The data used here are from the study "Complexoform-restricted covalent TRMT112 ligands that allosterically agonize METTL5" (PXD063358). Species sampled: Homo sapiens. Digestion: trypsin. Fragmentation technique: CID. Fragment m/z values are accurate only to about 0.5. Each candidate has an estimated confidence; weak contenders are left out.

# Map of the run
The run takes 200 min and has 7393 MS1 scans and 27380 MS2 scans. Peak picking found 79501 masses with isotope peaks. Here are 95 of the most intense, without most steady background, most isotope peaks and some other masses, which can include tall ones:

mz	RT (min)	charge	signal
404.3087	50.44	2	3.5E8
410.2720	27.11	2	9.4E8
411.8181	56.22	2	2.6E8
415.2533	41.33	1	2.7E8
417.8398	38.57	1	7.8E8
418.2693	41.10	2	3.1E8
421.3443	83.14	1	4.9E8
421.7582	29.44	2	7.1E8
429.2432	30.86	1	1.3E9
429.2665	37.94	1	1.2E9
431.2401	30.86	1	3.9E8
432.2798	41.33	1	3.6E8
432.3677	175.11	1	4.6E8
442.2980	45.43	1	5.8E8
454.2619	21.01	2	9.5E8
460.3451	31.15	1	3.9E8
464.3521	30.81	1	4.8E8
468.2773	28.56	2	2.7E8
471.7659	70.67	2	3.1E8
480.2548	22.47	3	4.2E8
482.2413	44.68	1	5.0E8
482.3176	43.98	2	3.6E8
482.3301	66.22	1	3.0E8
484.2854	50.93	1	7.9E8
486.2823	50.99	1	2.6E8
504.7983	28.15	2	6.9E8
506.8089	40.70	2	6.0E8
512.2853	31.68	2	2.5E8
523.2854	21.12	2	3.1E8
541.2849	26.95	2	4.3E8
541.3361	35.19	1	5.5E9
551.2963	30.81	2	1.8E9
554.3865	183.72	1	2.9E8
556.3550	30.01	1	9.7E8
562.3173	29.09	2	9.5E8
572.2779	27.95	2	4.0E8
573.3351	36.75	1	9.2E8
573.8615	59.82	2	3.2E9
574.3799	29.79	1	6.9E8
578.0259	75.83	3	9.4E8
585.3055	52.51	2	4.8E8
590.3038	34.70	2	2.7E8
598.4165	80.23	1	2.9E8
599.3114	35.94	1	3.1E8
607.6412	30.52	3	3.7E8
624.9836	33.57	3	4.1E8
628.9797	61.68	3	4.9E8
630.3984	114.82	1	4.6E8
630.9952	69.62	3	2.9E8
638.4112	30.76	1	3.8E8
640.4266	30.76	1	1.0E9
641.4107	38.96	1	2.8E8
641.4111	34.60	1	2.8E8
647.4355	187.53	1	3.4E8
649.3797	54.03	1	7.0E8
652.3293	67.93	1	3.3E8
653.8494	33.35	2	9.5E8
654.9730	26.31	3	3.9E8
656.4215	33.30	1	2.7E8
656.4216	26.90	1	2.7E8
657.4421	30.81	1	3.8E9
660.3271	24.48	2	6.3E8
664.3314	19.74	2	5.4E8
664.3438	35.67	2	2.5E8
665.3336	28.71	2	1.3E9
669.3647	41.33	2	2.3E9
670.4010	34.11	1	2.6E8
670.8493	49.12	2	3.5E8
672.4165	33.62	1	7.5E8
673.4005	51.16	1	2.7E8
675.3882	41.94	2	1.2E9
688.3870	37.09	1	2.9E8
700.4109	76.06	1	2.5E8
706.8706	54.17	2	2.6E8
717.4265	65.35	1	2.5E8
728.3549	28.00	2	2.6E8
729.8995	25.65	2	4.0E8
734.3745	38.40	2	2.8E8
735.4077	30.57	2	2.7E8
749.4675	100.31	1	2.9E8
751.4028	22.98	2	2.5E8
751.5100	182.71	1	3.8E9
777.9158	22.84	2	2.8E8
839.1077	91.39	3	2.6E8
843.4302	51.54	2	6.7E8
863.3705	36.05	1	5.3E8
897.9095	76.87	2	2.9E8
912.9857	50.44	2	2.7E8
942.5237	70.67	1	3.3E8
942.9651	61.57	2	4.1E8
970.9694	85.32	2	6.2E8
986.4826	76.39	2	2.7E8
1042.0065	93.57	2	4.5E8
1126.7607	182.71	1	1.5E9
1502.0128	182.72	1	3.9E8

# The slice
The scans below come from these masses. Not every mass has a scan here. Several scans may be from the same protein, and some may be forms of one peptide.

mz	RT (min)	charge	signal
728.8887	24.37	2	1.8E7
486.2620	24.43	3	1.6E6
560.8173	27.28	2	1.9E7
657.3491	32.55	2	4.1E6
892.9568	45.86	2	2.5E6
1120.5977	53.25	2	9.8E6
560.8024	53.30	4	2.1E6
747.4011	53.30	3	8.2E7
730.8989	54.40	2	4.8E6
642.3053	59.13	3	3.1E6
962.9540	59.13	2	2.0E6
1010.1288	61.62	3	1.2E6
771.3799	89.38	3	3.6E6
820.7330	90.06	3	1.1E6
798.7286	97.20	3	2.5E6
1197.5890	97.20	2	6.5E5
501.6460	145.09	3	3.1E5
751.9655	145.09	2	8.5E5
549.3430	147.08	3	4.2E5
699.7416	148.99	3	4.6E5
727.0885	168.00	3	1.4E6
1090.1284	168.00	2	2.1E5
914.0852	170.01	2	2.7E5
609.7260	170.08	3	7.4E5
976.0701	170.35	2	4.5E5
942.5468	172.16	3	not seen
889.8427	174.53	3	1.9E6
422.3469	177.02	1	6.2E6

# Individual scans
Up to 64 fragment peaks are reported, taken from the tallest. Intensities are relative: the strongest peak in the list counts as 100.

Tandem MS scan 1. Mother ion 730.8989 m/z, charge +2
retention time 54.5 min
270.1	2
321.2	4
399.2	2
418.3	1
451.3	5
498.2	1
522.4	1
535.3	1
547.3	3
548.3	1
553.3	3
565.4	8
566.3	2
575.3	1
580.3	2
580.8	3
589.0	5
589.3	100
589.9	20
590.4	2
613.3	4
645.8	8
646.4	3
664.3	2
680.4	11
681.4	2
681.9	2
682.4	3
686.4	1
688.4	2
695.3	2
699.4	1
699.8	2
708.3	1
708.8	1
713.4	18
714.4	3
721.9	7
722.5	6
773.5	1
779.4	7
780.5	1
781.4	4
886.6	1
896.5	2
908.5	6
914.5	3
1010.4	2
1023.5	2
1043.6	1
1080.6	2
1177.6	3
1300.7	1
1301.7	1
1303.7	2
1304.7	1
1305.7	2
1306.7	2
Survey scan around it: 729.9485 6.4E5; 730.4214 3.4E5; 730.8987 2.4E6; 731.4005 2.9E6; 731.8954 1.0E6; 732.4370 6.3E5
Ranked matches:
  LGLPGDEVDNK(+304.21)	near certain
Protein: DNA-dependent protein kinase catalytic subunit (PRKDC, P78527)
Peak assignments: 451.3 y1, 547.3 y2-18, 548.3 y2-18 M+1, 553.3 b6, 565.4 y2, 566.3 y2 M+1, 589.3 y8(2+), 645.8 y9(2+), 680.4 y3, 681.4 y3 M+1, 682.4 b7, 721.9 precursor-18(2+), 779.4 y4, 780.5 y4 M+1, 781.4 b8, 896.5 b9, 908.5 y5, 1080.6 y7, 1177.6 y8

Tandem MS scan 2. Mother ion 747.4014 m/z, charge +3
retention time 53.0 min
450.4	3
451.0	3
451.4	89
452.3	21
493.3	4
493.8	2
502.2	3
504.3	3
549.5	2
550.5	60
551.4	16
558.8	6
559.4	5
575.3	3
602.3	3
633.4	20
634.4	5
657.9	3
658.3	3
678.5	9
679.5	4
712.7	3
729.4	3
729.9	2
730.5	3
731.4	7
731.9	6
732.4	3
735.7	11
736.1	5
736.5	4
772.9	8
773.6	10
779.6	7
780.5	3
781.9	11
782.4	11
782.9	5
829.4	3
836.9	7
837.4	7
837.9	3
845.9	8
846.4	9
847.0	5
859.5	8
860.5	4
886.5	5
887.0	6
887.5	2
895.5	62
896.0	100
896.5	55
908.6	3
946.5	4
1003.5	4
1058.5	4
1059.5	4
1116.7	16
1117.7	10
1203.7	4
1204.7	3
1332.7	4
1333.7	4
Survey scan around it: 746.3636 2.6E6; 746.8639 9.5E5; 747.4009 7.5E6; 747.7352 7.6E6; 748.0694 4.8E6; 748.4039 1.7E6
Ranked matches:
  (+304.21)-AQEPESGLSEETQVK(+304.21)	near certain
Protein: DNA-dependent protein kinase catalytic subunit (PRKDC, P78527)
Peak assignments: 451.4 y1, 452.3 y1 M+1, 504.3 b2, 550.5 y2, 551.4 y2 M+1, 558.8 b8(2+), 633.4 b3, 634.4 b3 M+1, 678.5 y3, 679.5 y3 M+1, 731.4 b11(2+), 779.6 y4, 780.5 y4 M+1, 781.9 b12(2+), 845.9 b13(2+), 859.5 b5, 860.5 b5 M+1, 895.5 b14(2+), 908.6 y5, 946.5 b6, 1003.5 b7, 1116.7 b8, 1117.7 b8 M+1, 1203.7 b9, 1204.7 b9 M+1, 1332.7 b10, 1333.7 b10 M+1

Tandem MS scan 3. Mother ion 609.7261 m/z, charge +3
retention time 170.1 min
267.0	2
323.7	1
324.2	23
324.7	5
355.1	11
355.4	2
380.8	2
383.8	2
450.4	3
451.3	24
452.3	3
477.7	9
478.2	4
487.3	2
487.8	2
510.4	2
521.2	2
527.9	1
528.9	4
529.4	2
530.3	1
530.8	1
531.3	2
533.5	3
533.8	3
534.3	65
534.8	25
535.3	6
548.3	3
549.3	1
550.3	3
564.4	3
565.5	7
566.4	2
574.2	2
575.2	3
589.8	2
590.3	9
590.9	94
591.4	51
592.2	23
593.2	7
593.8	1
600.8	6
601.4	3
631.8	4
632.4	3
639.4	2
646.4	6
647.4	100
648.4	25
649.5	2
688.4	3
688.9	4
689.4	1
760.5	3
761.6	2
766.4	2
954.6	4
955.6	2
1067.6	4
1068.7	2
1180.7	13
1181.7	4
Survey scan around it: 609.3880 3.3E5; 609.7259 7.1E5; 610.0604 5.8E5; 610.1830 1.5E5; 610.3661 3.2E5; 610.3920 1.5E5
Ranked matches:
  (+304.21)-M(+15.99)ILIYLLPVK(+304.21)	near certain
Protein: PCI domain-containing protein 2 (PCID2, Q5JVF3)
Peak assignments: 324.2 y3(2+), 380.8 y4(2+), 451.3 y1, 452.3 b1, 477.7 b5(2+), 534.3 b6(2+), 550.3 y2, 590.9 b7(2+), 631.8 y8(2+), 647.4 y3, 648.4 y3 M+1, 688.4 y9(2+), 760.5 y4, 761.6 y4 M+1, 954.6 b5, 955.6 b5 M+1, 1067.6 b6, 1068.7 b6 M+1, 1180.7 b7, 1181.7 b7 M+1

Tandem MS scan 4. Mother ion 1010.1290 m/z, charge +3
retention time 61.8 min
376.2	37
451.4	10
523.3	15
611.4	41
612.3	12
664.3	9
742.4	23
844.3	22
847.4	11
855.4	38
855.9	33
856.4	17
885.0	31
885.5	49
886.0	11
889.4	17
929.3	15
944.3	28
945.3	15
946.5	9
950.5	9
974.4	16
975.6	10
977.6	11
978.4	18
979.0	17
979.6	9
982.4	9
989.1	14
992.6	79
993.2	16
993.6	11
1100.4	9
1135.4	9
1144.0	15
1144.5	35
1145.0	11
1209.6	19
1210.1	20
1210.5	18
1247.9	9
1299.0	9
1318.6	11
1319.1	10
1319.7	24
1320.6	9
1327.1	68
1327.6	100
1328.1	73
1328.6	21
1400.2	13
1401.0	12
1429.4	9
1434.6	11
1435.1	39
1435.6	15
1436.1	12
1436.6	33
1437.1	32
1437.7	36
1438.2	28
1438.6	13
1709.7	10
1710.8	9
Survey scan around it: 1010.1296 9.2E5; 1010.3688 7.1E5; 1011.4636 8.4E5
Ranked matches:
  (+304.21)-APPGDEEGFDYNEEERYDC(+57.02)K(+304.21)	very likely
Protein: E3 ubiquitin-protein ligase Hakai (CBLL1, Q75N03)
Peak assignments: 376.2 b1, 451.4 y1, 523.3 y5(2+), 611.4 y2, 612.3 y2 M+1, 742.4 b5, 855.4 y10(2+), 885.5 y19(3+), 889.4 y4, 977.6 y12-18(2+), 992.6 b15(2+), 1144.0 y15(2+), 1209.6 b18(2+), 1319.7 b10, 1320.6 b10 M+1, 1327.1 y19(2+), 1709.7 y10, 1710.8 y10 M+1

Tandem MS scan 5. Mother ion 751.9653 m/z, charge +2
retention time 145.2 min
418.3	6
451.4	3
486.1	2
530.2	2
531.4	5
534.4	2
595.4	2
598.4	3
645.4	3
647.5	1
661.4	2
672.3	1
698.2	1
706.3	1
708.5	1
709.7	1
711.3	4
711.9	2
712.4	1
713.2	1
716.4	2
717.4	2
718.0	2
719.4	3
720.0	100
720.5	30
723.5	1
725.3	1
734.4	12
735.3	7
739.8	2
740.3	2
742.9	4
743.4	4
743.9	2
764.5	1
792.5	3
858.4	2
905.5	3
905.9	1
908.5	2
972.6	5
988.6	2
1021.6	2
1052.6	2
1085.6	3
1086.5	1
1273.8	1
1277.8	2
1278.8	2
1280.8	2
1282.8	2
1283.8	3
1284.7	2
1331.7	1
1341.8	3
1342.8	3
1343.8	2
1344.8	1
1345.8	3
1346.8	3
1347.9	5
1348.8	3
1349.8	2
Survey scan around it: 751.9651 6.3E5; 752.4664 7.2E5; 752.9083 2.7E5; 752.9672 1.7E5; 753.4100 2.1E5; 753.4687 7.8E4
Ranked matches:
  (+304.21)-LLNFLM(+15.99)K(+304.21)	very likely
Protein: DNA-dependent protein kinase catalytic subunit (PRKDC, P78527)
Peak assignments: 418.3 b1, 451.4 y1, 531.4 b2, 598.4 y2, 645.4 b3, 711.3 y3, 742.9 precursor-18(2+), 792.5 b4, 905.5 b5, 972.6 y5, 1052.6 b6, 1085.6 y6, 1086.5 y6 M+1

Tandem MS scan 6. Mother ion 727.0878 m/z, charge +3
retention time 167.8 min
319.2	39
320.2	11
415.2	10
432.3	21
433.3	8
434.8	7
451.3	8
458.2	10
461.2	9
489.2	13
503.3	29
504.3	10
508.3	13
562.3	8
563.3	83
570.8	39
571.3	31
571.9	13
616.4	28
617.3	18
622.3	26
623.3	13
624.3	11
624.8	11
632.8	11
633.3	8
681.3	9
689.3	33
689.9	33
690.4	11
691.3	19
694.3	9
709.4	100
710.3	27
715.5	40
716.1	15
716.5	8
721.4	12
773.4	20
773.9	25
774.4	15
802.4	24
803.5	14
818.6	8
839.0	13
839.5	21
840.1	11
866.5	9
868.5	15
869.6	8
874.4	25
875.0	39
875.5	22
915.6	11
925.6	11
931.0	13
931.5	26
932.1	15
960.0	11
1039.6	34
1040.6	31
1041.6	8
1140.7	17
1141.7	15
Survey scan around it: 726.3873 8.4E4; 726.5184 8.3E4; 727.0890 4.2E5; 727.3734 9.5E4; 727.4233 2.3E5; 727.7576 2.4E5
Ranked matches:
  (+304.21)-GIFVFGNPQLSVIALGSR	near certain
Protein: Sphingosine-1-phosphate lyase 1 (SGPL1, O95470)
Peak assignments: 319.2 y3, 415.2 y4-17, 432.3 y4, 433.3 y4 M+1, 434.8 b5(2+), 503.3 y5, 504.3 y5 M+1, 570.8 y11(2+), 616.4 y6, 622.3 b3, 623.3 b3 M+1, 632.8 b9(2+), 689.3 b10(2+), 715.5 y7, 802.4 y8, 803.5 y8 M+1, 839.0 b13(2+), 868.5 b5, 869.6 b5 M+1, 875.0 b14(2+), 915.6 y9, 925.6 b6, 931.5 b15(2+), 960.0 b16(2+), 1039.6 b7, 1140.7 y11, 1141.7 y11 M+1

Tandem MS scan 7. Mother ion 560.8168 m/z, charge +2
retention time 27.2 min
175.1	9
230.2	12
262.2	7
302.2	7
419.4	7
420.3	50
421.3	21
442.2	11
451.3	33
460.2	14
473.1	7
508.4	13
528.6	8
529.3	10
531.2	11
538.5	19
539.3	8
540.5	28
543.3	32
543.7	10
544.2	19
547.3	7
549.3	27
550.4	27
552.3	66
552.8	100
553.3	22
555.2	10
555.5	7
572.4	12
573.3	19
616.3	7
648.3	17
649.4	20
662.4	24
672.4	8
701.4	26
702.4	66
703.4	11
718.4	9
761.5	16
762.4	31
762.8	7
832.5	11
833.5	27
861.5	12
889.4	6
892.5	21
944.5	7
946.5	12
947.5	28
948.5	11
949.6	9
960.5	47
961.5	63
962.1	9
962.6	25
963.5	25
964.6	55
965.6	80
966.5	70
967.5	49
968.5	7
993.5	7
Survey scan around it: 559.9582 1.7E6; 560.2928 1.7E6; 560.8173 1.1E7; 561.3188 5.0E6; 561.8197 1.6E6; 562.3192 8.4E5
Ranked matches:
  (+304.21)-DEVLANR	very likely
Protein: DNA-dependent protein kinase catalytic subunit (PRKDC, P78527)
Peak assignments: 175.1 y1, 420.3 b1, 473.1 y4, 531.2 b2-18, 549.3 b2, 552.8 precursor-17(2+), 555.5 y5-17, 572.4 y5, 648.3 b3, 701.4 y6, 761.5 b4, 832.5 b5, 946.5 b6

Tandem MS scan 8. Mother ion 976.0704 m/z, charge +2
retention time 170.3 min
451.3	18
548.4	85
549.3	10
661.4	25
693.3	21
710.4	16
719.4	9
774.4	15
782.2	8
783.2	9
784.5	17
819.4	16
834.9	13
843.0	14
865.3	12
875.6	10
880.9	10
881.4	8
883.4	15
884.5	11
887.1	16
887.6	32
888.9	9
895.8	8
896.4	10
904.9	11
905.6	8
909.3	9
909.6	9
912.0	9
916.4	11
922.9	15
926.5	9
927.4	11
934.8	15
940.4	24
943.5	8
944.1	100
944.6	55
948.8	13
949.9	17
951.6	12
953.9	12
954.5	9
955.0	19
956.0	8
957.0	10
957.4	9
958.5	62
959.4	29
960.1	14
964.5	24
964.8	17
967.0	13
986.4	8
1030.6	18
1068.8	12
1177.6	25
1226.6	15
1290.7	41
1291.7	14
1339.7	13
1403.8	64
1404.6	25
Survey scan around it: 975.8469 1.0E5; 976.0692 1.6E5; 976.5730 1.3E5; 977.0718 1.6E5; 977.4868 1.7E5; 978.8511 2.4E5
Ranked matches:
  (+304.21)-FM(+15.99)NAVFFLLPK(+304.21)	near certain
Protein: DNA-dependent protein kinase catalytic subunit (PRKDC, P78527)
Peak assignments: 451.3 y1, 548.4 y2, 549.3 y2 M+1, 661.4 y3, 784.5 b4, 883.4 b5, 967.0 precursor-18(2+), 1030.6 b6, 1068.8 y6, 1177.6 b7, 1290.7 b8, 1291.7 b8 M+1, 1403.8 b9, 1404.6 b9 M+1

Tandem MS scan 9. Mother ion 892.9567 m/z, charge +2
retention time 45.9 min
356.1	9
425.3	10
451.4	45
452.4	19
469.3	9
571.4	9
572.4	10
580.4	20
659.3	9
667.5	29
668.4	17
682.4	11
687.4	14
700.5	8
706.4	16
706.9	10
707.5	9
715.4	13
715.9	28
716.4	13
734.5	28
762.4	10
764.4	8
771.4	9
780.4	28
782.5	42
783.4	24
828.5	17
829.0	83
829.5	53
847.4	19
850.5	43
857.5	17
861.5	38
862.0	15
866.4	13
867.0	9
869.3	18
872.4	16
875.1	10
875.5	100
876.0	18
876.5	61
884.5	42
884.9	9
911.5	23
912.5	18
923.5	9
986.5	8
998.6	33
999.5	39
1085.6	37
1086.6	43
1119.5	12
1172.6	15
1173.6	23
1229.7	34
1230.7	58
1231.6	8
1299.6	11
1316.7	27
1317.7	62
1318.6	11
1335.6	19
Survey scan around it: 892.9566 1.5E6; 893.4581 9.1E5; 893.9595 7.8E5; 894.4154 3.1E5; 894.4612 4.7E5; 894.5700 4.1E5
Ranked matches:
  ILELSGSSSEDSEK(+304.21)	near certain
Protein: DNA-dependent protein kinase catalytic subunit (PRKDC, P78527)
Peak assignments: 451.4 y1, 469.3 b4, 580.4 y2, 667.5 y3, 668.4 y3 M+1, 682.4 b7-18, 700.5 b7, 715.4 y11(2+), 764.4 y4-18, 782.5 y4, 783.4 y4 M+1, 911.5 y5, 998.6 y6, 1085.6 y7, 1172.6 y8, 1229.7 y9, 1299.6 y10-17, 1316.7 y10

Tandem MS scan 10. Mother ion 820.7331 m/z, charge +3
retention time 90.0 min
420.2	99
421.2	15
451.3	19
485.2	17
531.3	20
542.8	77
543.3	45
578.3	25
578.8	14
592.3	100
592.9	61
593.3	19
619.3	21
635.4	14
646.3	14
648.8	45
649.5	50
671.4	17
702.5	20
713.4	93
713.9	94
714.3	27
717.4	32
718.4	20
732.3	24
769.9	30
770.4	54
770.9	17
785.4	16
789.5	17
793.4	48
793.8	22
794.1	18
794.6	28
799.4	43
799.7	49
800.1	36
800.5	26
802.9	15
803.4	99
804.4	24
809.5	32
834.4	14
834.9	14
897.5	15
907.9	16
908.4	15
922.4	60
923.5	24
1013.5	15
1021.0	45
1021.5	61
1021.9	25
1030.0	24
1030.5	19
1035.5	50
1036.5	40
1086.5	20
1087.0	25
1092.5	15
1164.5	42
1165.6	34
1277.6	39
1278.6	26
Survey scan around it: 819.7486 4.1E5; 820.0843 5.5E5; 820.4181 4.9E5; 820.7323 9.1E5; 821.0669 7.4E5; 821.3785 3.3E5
Ranked matches:
  (+304.21)-DPTVHDDVLELEM(+15.99)DELNR	near certain
Protein: DNA-dependent protein kinase catalytic subunit (PRKDC, P78527)
Peak assignments: 420.2 b1, 421.2 b1 M+1, 485.2 b6(2+), 531.3 y4, 542.8 b7(2+), 592.3 b8(2+), 646.3 y5, 648.8 b9(2+) or y16(3+), 713.4 b10(2+), 717.4 b4, 718.4 b4 M+1, 770.4 b11(2+), 793.4 y6, 834.4 b12(2+), 907.9 b13(2+), 922.4 y7, 923.5 y7 M+1, 1021.5 y17(2+), 1030.0 b15(2+), 1035.5 y8, 1036.5 y8 M+1, 1086.5 b16(2+), 1164.5 y9, 1165.6 y9 M+1, 1277.6 y10, 1278.6 y10 M+1

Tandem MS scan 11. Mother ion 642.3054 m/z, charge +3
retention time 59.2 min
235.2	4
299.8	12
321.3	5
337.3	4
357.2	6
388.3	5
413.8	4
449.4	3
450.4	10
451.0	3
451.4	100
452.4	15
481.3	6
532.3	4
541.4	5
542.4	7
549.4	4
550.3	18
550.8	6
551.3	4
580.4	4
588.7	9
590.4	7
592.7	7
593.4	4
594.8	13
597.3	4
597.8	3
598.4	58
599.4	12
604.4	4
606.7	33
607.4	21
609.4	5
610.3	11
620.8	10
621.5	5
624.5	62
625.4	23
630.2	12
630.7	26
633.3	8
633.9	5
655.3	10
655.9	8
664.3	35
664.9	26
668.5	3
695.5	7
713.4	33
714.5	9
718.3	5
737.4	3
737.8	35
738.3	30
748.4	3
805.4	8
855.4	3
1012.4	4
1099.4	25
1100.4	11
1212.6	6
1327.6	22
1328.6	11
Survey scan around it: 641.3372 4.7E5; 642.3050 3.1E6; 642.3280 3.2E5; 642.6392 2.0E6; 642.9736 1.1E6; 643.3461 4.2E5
Ranked matches:
  (+42.01)-TTANC(+57.02)GAHDELDFK(+304.21)	near certain
Protein: Nuclear factor of activated T-cells, cytoplasmic 3 (NFATC3, Q12968)
Peak assignments: 299.8 y2(2+), 357.2 y3(2+), 413.8 y4(2+), 451.4 y1, 452.4 y1 M+1, 541.4 b10-18(2+), 550.3 b10(2+), 580.4 y2-18, 590.4 b5, 594.8 y13(3+), 597.8 b11-18(2+), 598.4 y2, 599.4 y2 M+1, 604.4 y7(2+), 606.7 b11(2+), 630.2 b6-17, 655.3 b12-18(2+), 664.3 b12(2+), 668.5 y9(2+), 695.5 y3-18, 713.4 y3, 714.5 y3 M+1, 718.3 b7, 737.8 b13(2+), 748.4 y10(2+), 805.4 y11(2+), 855.4 b8, 1099.4 b10, 1100.4 b10 M+1, 1212.6 b11, 1327.6 b12, 1328.6 b12 M+1

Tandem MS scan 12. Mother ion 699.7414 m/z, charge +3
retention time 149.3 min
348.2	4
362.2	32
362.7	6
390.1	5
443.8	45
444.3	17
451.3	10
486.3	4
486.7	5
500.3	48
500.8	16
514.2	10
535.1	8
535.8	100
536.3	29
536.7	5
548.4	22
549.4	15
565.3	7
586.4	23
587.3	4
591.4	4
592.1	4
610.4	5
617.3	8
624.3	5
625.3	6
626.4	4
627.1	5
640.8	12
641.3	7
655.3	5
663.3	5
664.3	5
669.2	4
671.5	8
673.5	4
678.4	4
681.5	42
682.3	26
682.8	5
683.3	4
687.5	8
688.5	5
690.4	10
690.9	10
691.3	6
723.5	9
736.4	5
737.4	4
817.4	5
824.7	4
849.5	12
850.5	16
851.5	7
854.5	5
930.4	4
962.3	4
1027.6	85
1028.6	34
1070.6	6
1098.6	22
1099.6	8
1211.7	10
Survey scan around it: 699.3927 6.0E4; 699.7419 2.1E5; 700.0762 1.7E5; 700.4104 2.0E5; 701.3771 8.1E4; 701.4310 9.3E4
Ranked matches:
  (+304.21)-APLHYLAPLLSNLSQR	near certain
Protein: Protein HGH1 homolog (HGH1, Q9BTY7)
Peak assignments: 348.2 a1, 362.2 b4(2+), 443.8 b5(2+), 486.3 y4-17, 500.3 b6(2+), 514.2 y9(2+), 535.8 b7(2+), 586.4 b3, 587.3 b3 M+1, 617.3 y5, 640.8 b9(2+), 723.5 b4, 817.4 y7, 854.5 b13(2+), 930.4 y8, 962.3 b15(2+), 1027.6 y9, 1028.6 y9 M+1, 1070.6 b7, 1098.6 y10, 1099.6 y10 M+1, 1211.7 y11

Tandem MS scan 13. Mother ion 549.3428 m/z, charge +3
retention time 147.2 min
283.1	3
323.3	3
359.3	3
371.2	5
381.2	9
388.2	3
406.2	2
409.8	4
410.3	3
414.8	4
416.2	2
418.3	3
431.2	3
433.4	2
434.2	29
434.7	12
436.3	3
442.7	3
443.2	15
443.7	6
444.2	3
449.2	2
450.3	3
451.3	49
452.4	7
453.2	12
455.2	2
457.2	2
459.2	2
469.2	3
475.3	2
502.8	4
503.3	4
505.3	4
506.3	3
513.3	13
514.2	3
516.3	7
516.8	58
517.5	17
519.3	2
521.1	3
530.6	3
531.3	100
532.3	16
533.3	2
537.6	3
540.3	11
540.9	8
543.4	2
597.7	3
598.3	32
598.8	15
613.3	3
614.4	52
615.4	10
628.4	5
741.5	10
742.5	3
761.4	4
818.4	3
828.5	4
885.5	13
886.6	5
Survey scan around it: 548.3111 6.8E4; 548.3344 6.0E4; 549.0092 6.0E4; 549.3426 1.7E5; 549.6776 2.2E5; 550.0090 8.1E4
Ranked matches:
  (+304.21)-LPLISGFYK(+304.21)	near certain
Protein: DNA-dependent protein kinase catalytic subunit (PRKDC, P78527)
Peak assignments: 381.2 y3(2+), 409.8 y4(2+), 418.3 b1, 434.2 y1-17 or b6-18(2+), 443.2 b6(2+), 451.3 y1, 452.4 y1 M+1, 453.2 y5(2+), 516.8 b7(2+), 598.3 b8(2+), 614.4 y2, 615.4 y2 M+1, 628.4 b3, 741.5 b4, 742.5 b4 M+1, 761.4 y3, 818.4 y4, 828.5 b5, 885.5 b6, 886.6 b6 M+1

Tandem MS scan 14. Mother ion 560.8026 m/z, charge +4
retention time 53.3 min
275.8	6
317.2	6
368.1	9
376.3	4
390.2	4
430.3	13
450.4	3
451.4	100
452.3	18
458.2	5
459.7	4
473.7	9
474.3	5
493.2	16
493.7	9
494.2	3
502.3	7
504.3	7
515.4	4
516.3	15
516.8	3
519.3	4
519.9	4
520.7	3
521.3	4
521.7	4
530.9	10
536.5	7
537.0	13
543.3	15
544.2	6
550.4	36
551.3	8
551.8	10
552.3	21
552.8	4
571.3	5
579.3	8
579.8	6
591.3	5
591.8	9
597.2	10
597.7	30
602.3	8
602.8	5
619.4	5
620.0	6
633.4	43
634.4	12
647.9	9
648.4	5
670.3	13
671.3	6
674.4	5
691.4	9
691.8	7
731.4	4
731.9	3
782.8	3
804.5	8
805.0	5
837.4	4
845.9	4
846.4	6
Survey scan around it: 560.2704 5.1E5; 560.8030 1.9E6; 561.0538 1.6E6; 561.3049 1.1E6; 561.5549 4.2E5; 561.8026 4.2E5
Same neutral mass as scan 2, in a different charge state and at about the same time. Recurring here: scan 2's b2, b3, y1 and y2.
Ranked matches:
  (+304.21)-AQEPESGLSEETQVK(+304.21)	near certain
Protein: DNA-dependent protein kinase catalytic subunit (PRKDC, P78527)
Peak assignments: 376.3 b1, 430.3 b5(2+), 451.4 y1, 452.3 y1 M+1, 493.2 b7-18(2+), 504.3 b2, 550.4 y2, 551.3 y2 M+1, 619.4 y8(2+), 633.4 b3, 634.4 b3 M+1, 647.9 y9(2+), 691.4 y10(2+), 804.5 y12(2+)

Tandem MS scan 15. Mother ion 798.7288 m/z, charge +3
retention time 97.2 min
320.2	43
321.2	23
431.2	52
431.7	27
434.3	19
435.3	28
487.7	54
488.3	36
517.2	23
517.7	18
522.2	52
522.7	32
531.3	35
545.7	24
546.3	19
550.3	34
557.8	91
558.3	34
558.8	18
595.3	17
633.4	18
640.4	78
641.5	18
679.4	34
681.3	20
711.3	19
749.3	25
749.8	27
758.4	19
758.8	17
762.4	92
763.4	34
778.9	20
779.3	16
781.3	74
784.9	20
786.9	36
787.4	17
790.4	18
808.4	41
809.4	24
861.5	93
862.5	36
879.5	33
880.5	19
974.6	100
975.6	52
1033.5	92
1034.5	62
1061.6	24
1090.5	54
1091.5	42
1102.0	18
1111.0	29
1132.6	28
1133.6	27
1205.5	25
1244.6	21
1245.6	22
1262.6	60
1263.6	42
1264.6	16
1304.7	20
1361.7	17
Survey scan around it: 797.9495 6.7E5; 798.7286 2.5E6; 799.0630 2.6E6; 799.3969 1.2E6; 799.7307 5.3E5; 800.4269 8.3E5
Ranked matches:
  (+304.21)-EAGAEVLSAGDGPGAEEDFLR	near certain
Protein: Protein FAM98C (FAM98C, Q17RN3)
Peak assignments: 434.3 b1, 435.3 y3, 517.2 y9(2+), 545.7 y10(2+), 550.3 y4, 595.3 b10(2+), 633.4 b4, 679.4 y5, 681.3 b12(2+), 711.3 y14(2+), 758.4 b14(2+) or y15-18(2+), 762.4 b5, 763.4 b5 M+1, 790.4 y6-18, 808.4 y6, 809.4 y6 M+1, 861.5 b6, 862.5 b6 M+1, 879.5 y7, 880.5 y7 M+1, 974.6 b7, 975.6 b7 M+1, 1033.5 y9, 1034.5 y9 M+1, 1061.6 b8, 1090.5 y10, 1091.5 y10 M+1, 1111.0 b20(2+), 1132.6 b9, 1205.5 y11, 1244.6 y12-18, 1262.6 y12, 1263.6 y12 M+1, 1304.7 b11, 1361.7 b12

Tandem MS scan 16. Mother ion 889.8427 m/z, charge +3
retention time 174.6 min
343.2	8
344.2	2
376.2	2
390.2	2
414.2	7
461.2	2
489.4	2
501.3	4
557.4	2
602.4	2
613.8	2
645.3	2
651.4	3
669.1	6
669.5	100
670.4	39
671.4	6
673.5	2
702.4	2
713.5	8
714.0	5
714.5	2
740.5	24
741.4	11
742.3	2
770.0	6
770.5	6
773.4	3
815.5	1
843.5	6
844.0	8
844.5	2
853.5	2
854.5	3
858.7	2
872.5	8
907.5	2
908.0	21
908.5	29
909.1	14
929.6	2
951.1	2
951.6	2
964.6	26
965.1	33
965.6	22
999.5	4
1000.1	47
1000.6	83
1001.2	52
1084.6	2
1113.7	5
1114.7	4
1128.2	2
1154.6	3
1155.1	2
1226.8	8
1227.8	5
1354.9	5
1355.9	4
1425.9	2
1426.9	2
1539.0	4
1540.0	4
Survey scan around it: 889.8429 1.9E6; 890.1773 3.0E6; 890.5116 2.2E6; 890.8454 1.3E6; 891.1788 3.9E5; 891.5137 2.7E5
Ranked matches:
  (+304.21)-ALLAGQAALLQALM(+15.99)ELAPASAPAR	near certain
Protein: Protein HGH1 homolog (HGH1, Q9BTY7)
Peak assignments: 343.2 y3, 376.2 b1, 414.2 y4, 489.4 b2, 501.3 y5, 602.4 b3, 651.4 y7-18, 669.5 y7, 670.4 y7 M+1, 673.5 b4, 713.5 b12(2+), 740.5 y8, 741.4 y8 M+1, 770.0 b13(2+), 843.5 b14(2+), 853.5 y9, 908.0 b15(2+), 929.6 b7, 965.1 b16(2+), 1000.1 b17(2+), 1113.7 b9, 1114.7 b9 M+1, 1226.8 b10, 1227.8 b10 M+1, 1354.9 b11, 1355.9 b11 M+1, 1425.9 b12, 1426.9 b12 M+1, 1539.0 b13, 1540.0 b13 M+1

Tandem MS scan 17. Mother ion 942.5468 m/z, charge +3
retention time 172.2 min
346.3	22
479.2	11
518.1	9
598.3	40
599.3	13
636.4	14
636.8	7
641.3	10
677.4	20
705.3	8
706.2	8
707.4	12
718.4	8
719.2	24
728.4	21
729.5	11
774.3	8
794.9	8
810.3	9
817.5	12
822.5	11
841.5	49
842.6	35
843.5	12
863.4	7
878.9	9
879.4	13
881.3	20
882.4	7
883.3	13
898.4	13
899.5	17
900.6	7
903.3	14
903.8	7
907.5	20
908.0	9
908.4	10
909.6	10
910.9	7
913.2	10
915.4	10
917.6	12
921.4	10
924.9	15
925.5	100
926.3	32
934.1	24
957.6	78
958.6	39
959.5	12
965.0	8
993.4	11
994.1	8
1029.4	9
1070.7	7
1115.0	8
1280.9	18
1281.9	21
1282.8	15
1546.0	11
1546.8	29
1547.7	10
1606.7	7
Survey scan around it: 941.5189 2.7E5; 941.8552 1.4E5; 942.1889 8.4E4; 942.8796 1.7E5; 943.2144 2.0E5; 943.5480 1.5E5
Ranked matches:
  (+304.21)-VNPILGPQM(+15.99)FQPILPYVFK(+304.21)	near certain
Protein: Importin-11 (IPO11, Q9UI26)
Peak assignments: 479.2 y5(2+), 518.1 b2, 598.3 y2, 599.3 y2 M+1, 636.4 b9(2+), 705.3 y9(2+), 728.4 b4, 729.5 b4 M+1, 841.5 b5, 878.9 b13(2+), 898.4 b6, 957.6 y5, 958.6 y5 M+1, 965.0 y13(2+), 993.4 y14(2+), 1070.7 y6, 1115.0 b17(2+)

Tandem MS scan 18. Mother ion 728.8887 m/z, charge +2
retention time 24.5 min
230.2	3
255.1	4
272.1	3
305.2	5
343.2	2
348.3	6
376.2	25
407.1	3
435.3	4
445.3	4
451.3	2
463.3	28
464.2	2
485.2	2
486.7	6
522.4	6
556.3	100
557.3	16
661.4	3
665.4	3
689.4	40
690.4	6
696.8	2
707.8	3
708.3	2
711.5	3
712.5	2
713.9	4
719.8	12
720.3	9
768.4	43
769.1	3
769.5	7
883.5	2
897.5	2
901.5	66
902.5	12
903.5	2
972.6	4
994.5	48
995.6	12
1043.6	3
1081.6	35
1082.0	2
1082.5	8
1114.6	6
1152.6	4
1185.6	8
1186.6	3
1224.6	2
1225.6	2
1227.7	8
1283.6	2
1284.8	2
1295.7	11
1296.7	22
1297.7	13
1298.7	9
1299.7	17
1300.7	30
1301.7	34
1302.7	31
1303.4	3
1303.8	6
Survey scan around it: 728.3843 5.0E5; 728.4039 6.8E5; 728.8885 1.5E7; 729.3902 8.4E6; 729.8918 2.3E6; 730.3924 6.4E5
Ranked matches:
  (+304.21)-ASPEPDAAAAPR	near certain
Protein: SH2B adapter protein 2 (SH2B2, O14492)
Peak assignments: 255.1 y2-17, 272.1 y2, 343.2 y3, 348.3 a1, 376.2 b1, 435.3 a2, 445.3 b2-18, 463.3 b2, 464.2 b2 M+1, 485.2 y5, 556.3 y6, 557.3 y6 M+1, 661.4 a4, 689.4 b4, 690.4 b4 M+1, 719.8 precursor-18(2+), 768.4 y8, 883.5 b6-18, 897.5 y9, 901.5 b6, 902.5 b6 M+1, 972.6 b7, 994.5 y10, 995.6 y10 M+1, 1043.6 b8, 1081.6 y11, 1114.6 b9, 1185.6 b10, 1186.6 b10 M+1

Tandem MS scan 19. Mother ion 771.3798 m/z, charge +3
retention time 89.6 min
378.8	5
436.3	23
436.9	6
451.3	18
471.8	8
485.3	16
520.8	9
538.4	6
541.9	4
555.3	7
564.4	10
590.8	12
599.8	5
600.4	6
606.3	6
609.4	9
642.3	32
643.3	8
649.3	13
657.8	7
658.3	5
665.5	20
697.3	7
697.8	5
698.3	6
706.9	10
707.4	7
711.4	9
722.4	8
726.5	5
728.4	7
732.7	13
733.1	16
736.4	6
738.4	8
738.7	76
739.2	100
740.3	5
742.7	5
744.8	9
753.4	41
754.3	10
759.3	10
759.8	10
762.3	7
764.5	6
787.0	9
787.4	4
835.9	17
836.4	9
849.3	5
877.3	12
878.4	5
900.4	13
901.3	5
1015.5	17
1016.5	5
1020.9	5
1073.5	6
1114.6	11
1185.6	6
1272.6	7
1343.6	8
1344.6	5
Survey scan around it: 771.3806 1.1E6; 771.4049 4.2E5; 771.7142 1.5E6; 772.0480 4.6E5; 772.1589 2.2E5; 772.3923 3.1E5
Ranked matches:
  (+304.21)-RLS(+79.97)LDASAVDEEPC(+57.02)LPR	very likely
Protein: Rho guanine nucleotide exchange factor 18 (ARHGEF18, Q6ZSZ5)
Peak assignments: 378.8 b4-98(2+), 436.3 b5-98(2+), 471.8 b6-98(2+), 485.3 b5(2+), 520.8 b6(2+), 564.4 b7(2+), 590.8 b8-18(2+), 599.8 b8(2+), 642.3 y5, 649.3 b9(2+), 657.8 b10-98(2+), 706.9 b10(2+), 722.4 b11-98(2+), 739.2 precursor-98(3+), 753.4 y6-18, 754.3 y6-18 M+1, 835.9 b12(2+) or b13-98(2+), 900.4 y7, 901.3 y7 M+1, 1015.5 y8, 1016.5 y8 M+1, 1114.6 y9, 1185.6 y10, 1272.6 y11, 1343.6 y12, 1344.6 y12 M+1

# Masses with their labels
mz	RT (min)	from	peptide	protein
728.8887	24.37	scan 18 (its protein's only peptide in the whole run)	(+304.21)-ASPEPDAAAAPR	SH2B2 (rests on one peptide)
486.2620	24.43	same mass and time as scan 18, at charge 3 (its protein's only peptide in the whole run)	(+304.21)-ASPEPDAAAAPR	SH2B2 (rests on one peptide)
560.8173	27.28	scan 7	(+304.21)-DEVLANR	PRKDC
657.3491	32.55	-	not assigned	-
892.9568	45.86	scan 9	ILELSGSSSEDSEK(+304.21)	PRKDC
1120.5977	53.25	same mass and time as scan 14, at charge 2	(+304.21)-AQEPESGLSEETQVK(+304.21)	PRKDC
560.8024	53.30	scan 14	(+304.21)-AQEPESGLSEETQVK(+304.21)	PRKDC
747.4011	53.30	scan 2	(+304.21)-AQEPESGLSEETQVK(+304.21)	PRKDC
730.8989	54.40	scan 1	LGLPGDEVDNK(+304.21)	PRKDC
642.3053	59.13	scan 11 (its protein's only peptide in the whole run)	(+42.01)-TTANC(+57.02)GAHDELDFK(+304.21)	NFATC3 (rests on one peptide)
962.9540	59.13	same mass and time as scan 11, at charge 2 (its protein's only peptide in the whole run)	(+42.01)-TTANC(+57.02)GAHDELDFK(+304.21)	NFATC3 (rests on one peptide)
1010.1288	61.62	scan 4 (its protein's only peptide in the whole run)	(+304.21)-APPGDEEGFDYNEEERYDC(+57.02)K(+304.21)	CBLL1 (rests on one peptide)
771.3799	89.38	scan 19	(+304.21)-RLS(+79.97)LDASAVDEEPC(+57.02)LPR	ARHGEF18
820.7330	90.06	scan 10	(+304.21)-DPTVHDDVLELEM(+15.99)DELNR	PRKDC
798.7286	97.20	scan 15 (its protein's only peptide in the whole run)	(+304.21)-EAGAEVLSAGDGPGAEEDFLR	FAM98C (rests on one peptide)
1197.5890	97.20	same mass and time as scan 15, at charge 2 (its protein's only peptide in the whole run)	(+304.21)-EAGAEVLSAGDGPGAEEDFLR	FAM98C (rests on one peptide)
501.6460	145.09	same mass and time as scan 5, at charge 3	(+304.21)-LLNFLM(+15.99)K(+304.21)	PRKDC
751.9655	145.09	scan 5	(+304.21)-LLNFLM(+15.99)K(+304.21)	PRKDC
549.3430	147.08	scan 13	(+304.21)-LPLISGFYK(+304.21)	PRKDC
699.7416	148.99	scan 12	(+304.21)-APLHYLAPLLSNLSQR	HGH1
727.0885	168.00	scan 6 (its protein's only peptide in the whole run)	(+304.21)-GIFVFGNPQLSVIALGSR	SGPL1 (rests on one peptide)
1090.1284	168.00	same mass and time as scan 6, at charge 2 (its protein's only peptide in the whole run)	(+304.21)-GIFVFGNPQLSVIALGSR	SGPL1 (rests on one peptide)
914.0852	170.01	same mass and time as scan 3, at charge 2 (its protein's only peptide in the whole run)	(+304.21)-M(+15.99)ILIYLLPVK(+304.21)	PCID2 (rests on one peptide)
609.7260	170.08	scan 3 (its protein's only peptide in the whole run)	(+304.21)-M(+15.99)ILIYLLPVK(+304.21)	PCID2 (rests on one peptide)
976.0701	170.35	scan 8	(+304.21)-FM(+15.99)NAVFFLLPK(+304.21)	PRKDC
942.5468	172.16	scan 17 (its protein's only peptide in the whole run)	(+304.21)-VNPILGPQM(+15.99)FQPILPYVFK(+304.21)	IPO11 (rests on one peptide)
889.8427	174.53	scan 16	(+304.21)-ALLAGQAALLQALM(+15.99)ELAPASAPAR	HGH1
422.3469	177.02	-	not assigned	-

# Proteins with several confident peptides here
- Scans 1, 2, 5, 7, 8, 9, 10, 13 and 14: 8 peptides of DNA-dependent protein kinase catalytic subunit (PRKDC, P78527). These scans cover residues 660-668, 2073-2090, 2208-2221, 2378-2388, 2705-2715, 3359-3372 and 4091-4105 of its 4128 residues.
- Scans 12 and 16: 2 peptides of Protein HGH1 homolog (HGH1, Q9BTY7). These scans cover residues 56-79 and 171-186 of its 390 residues.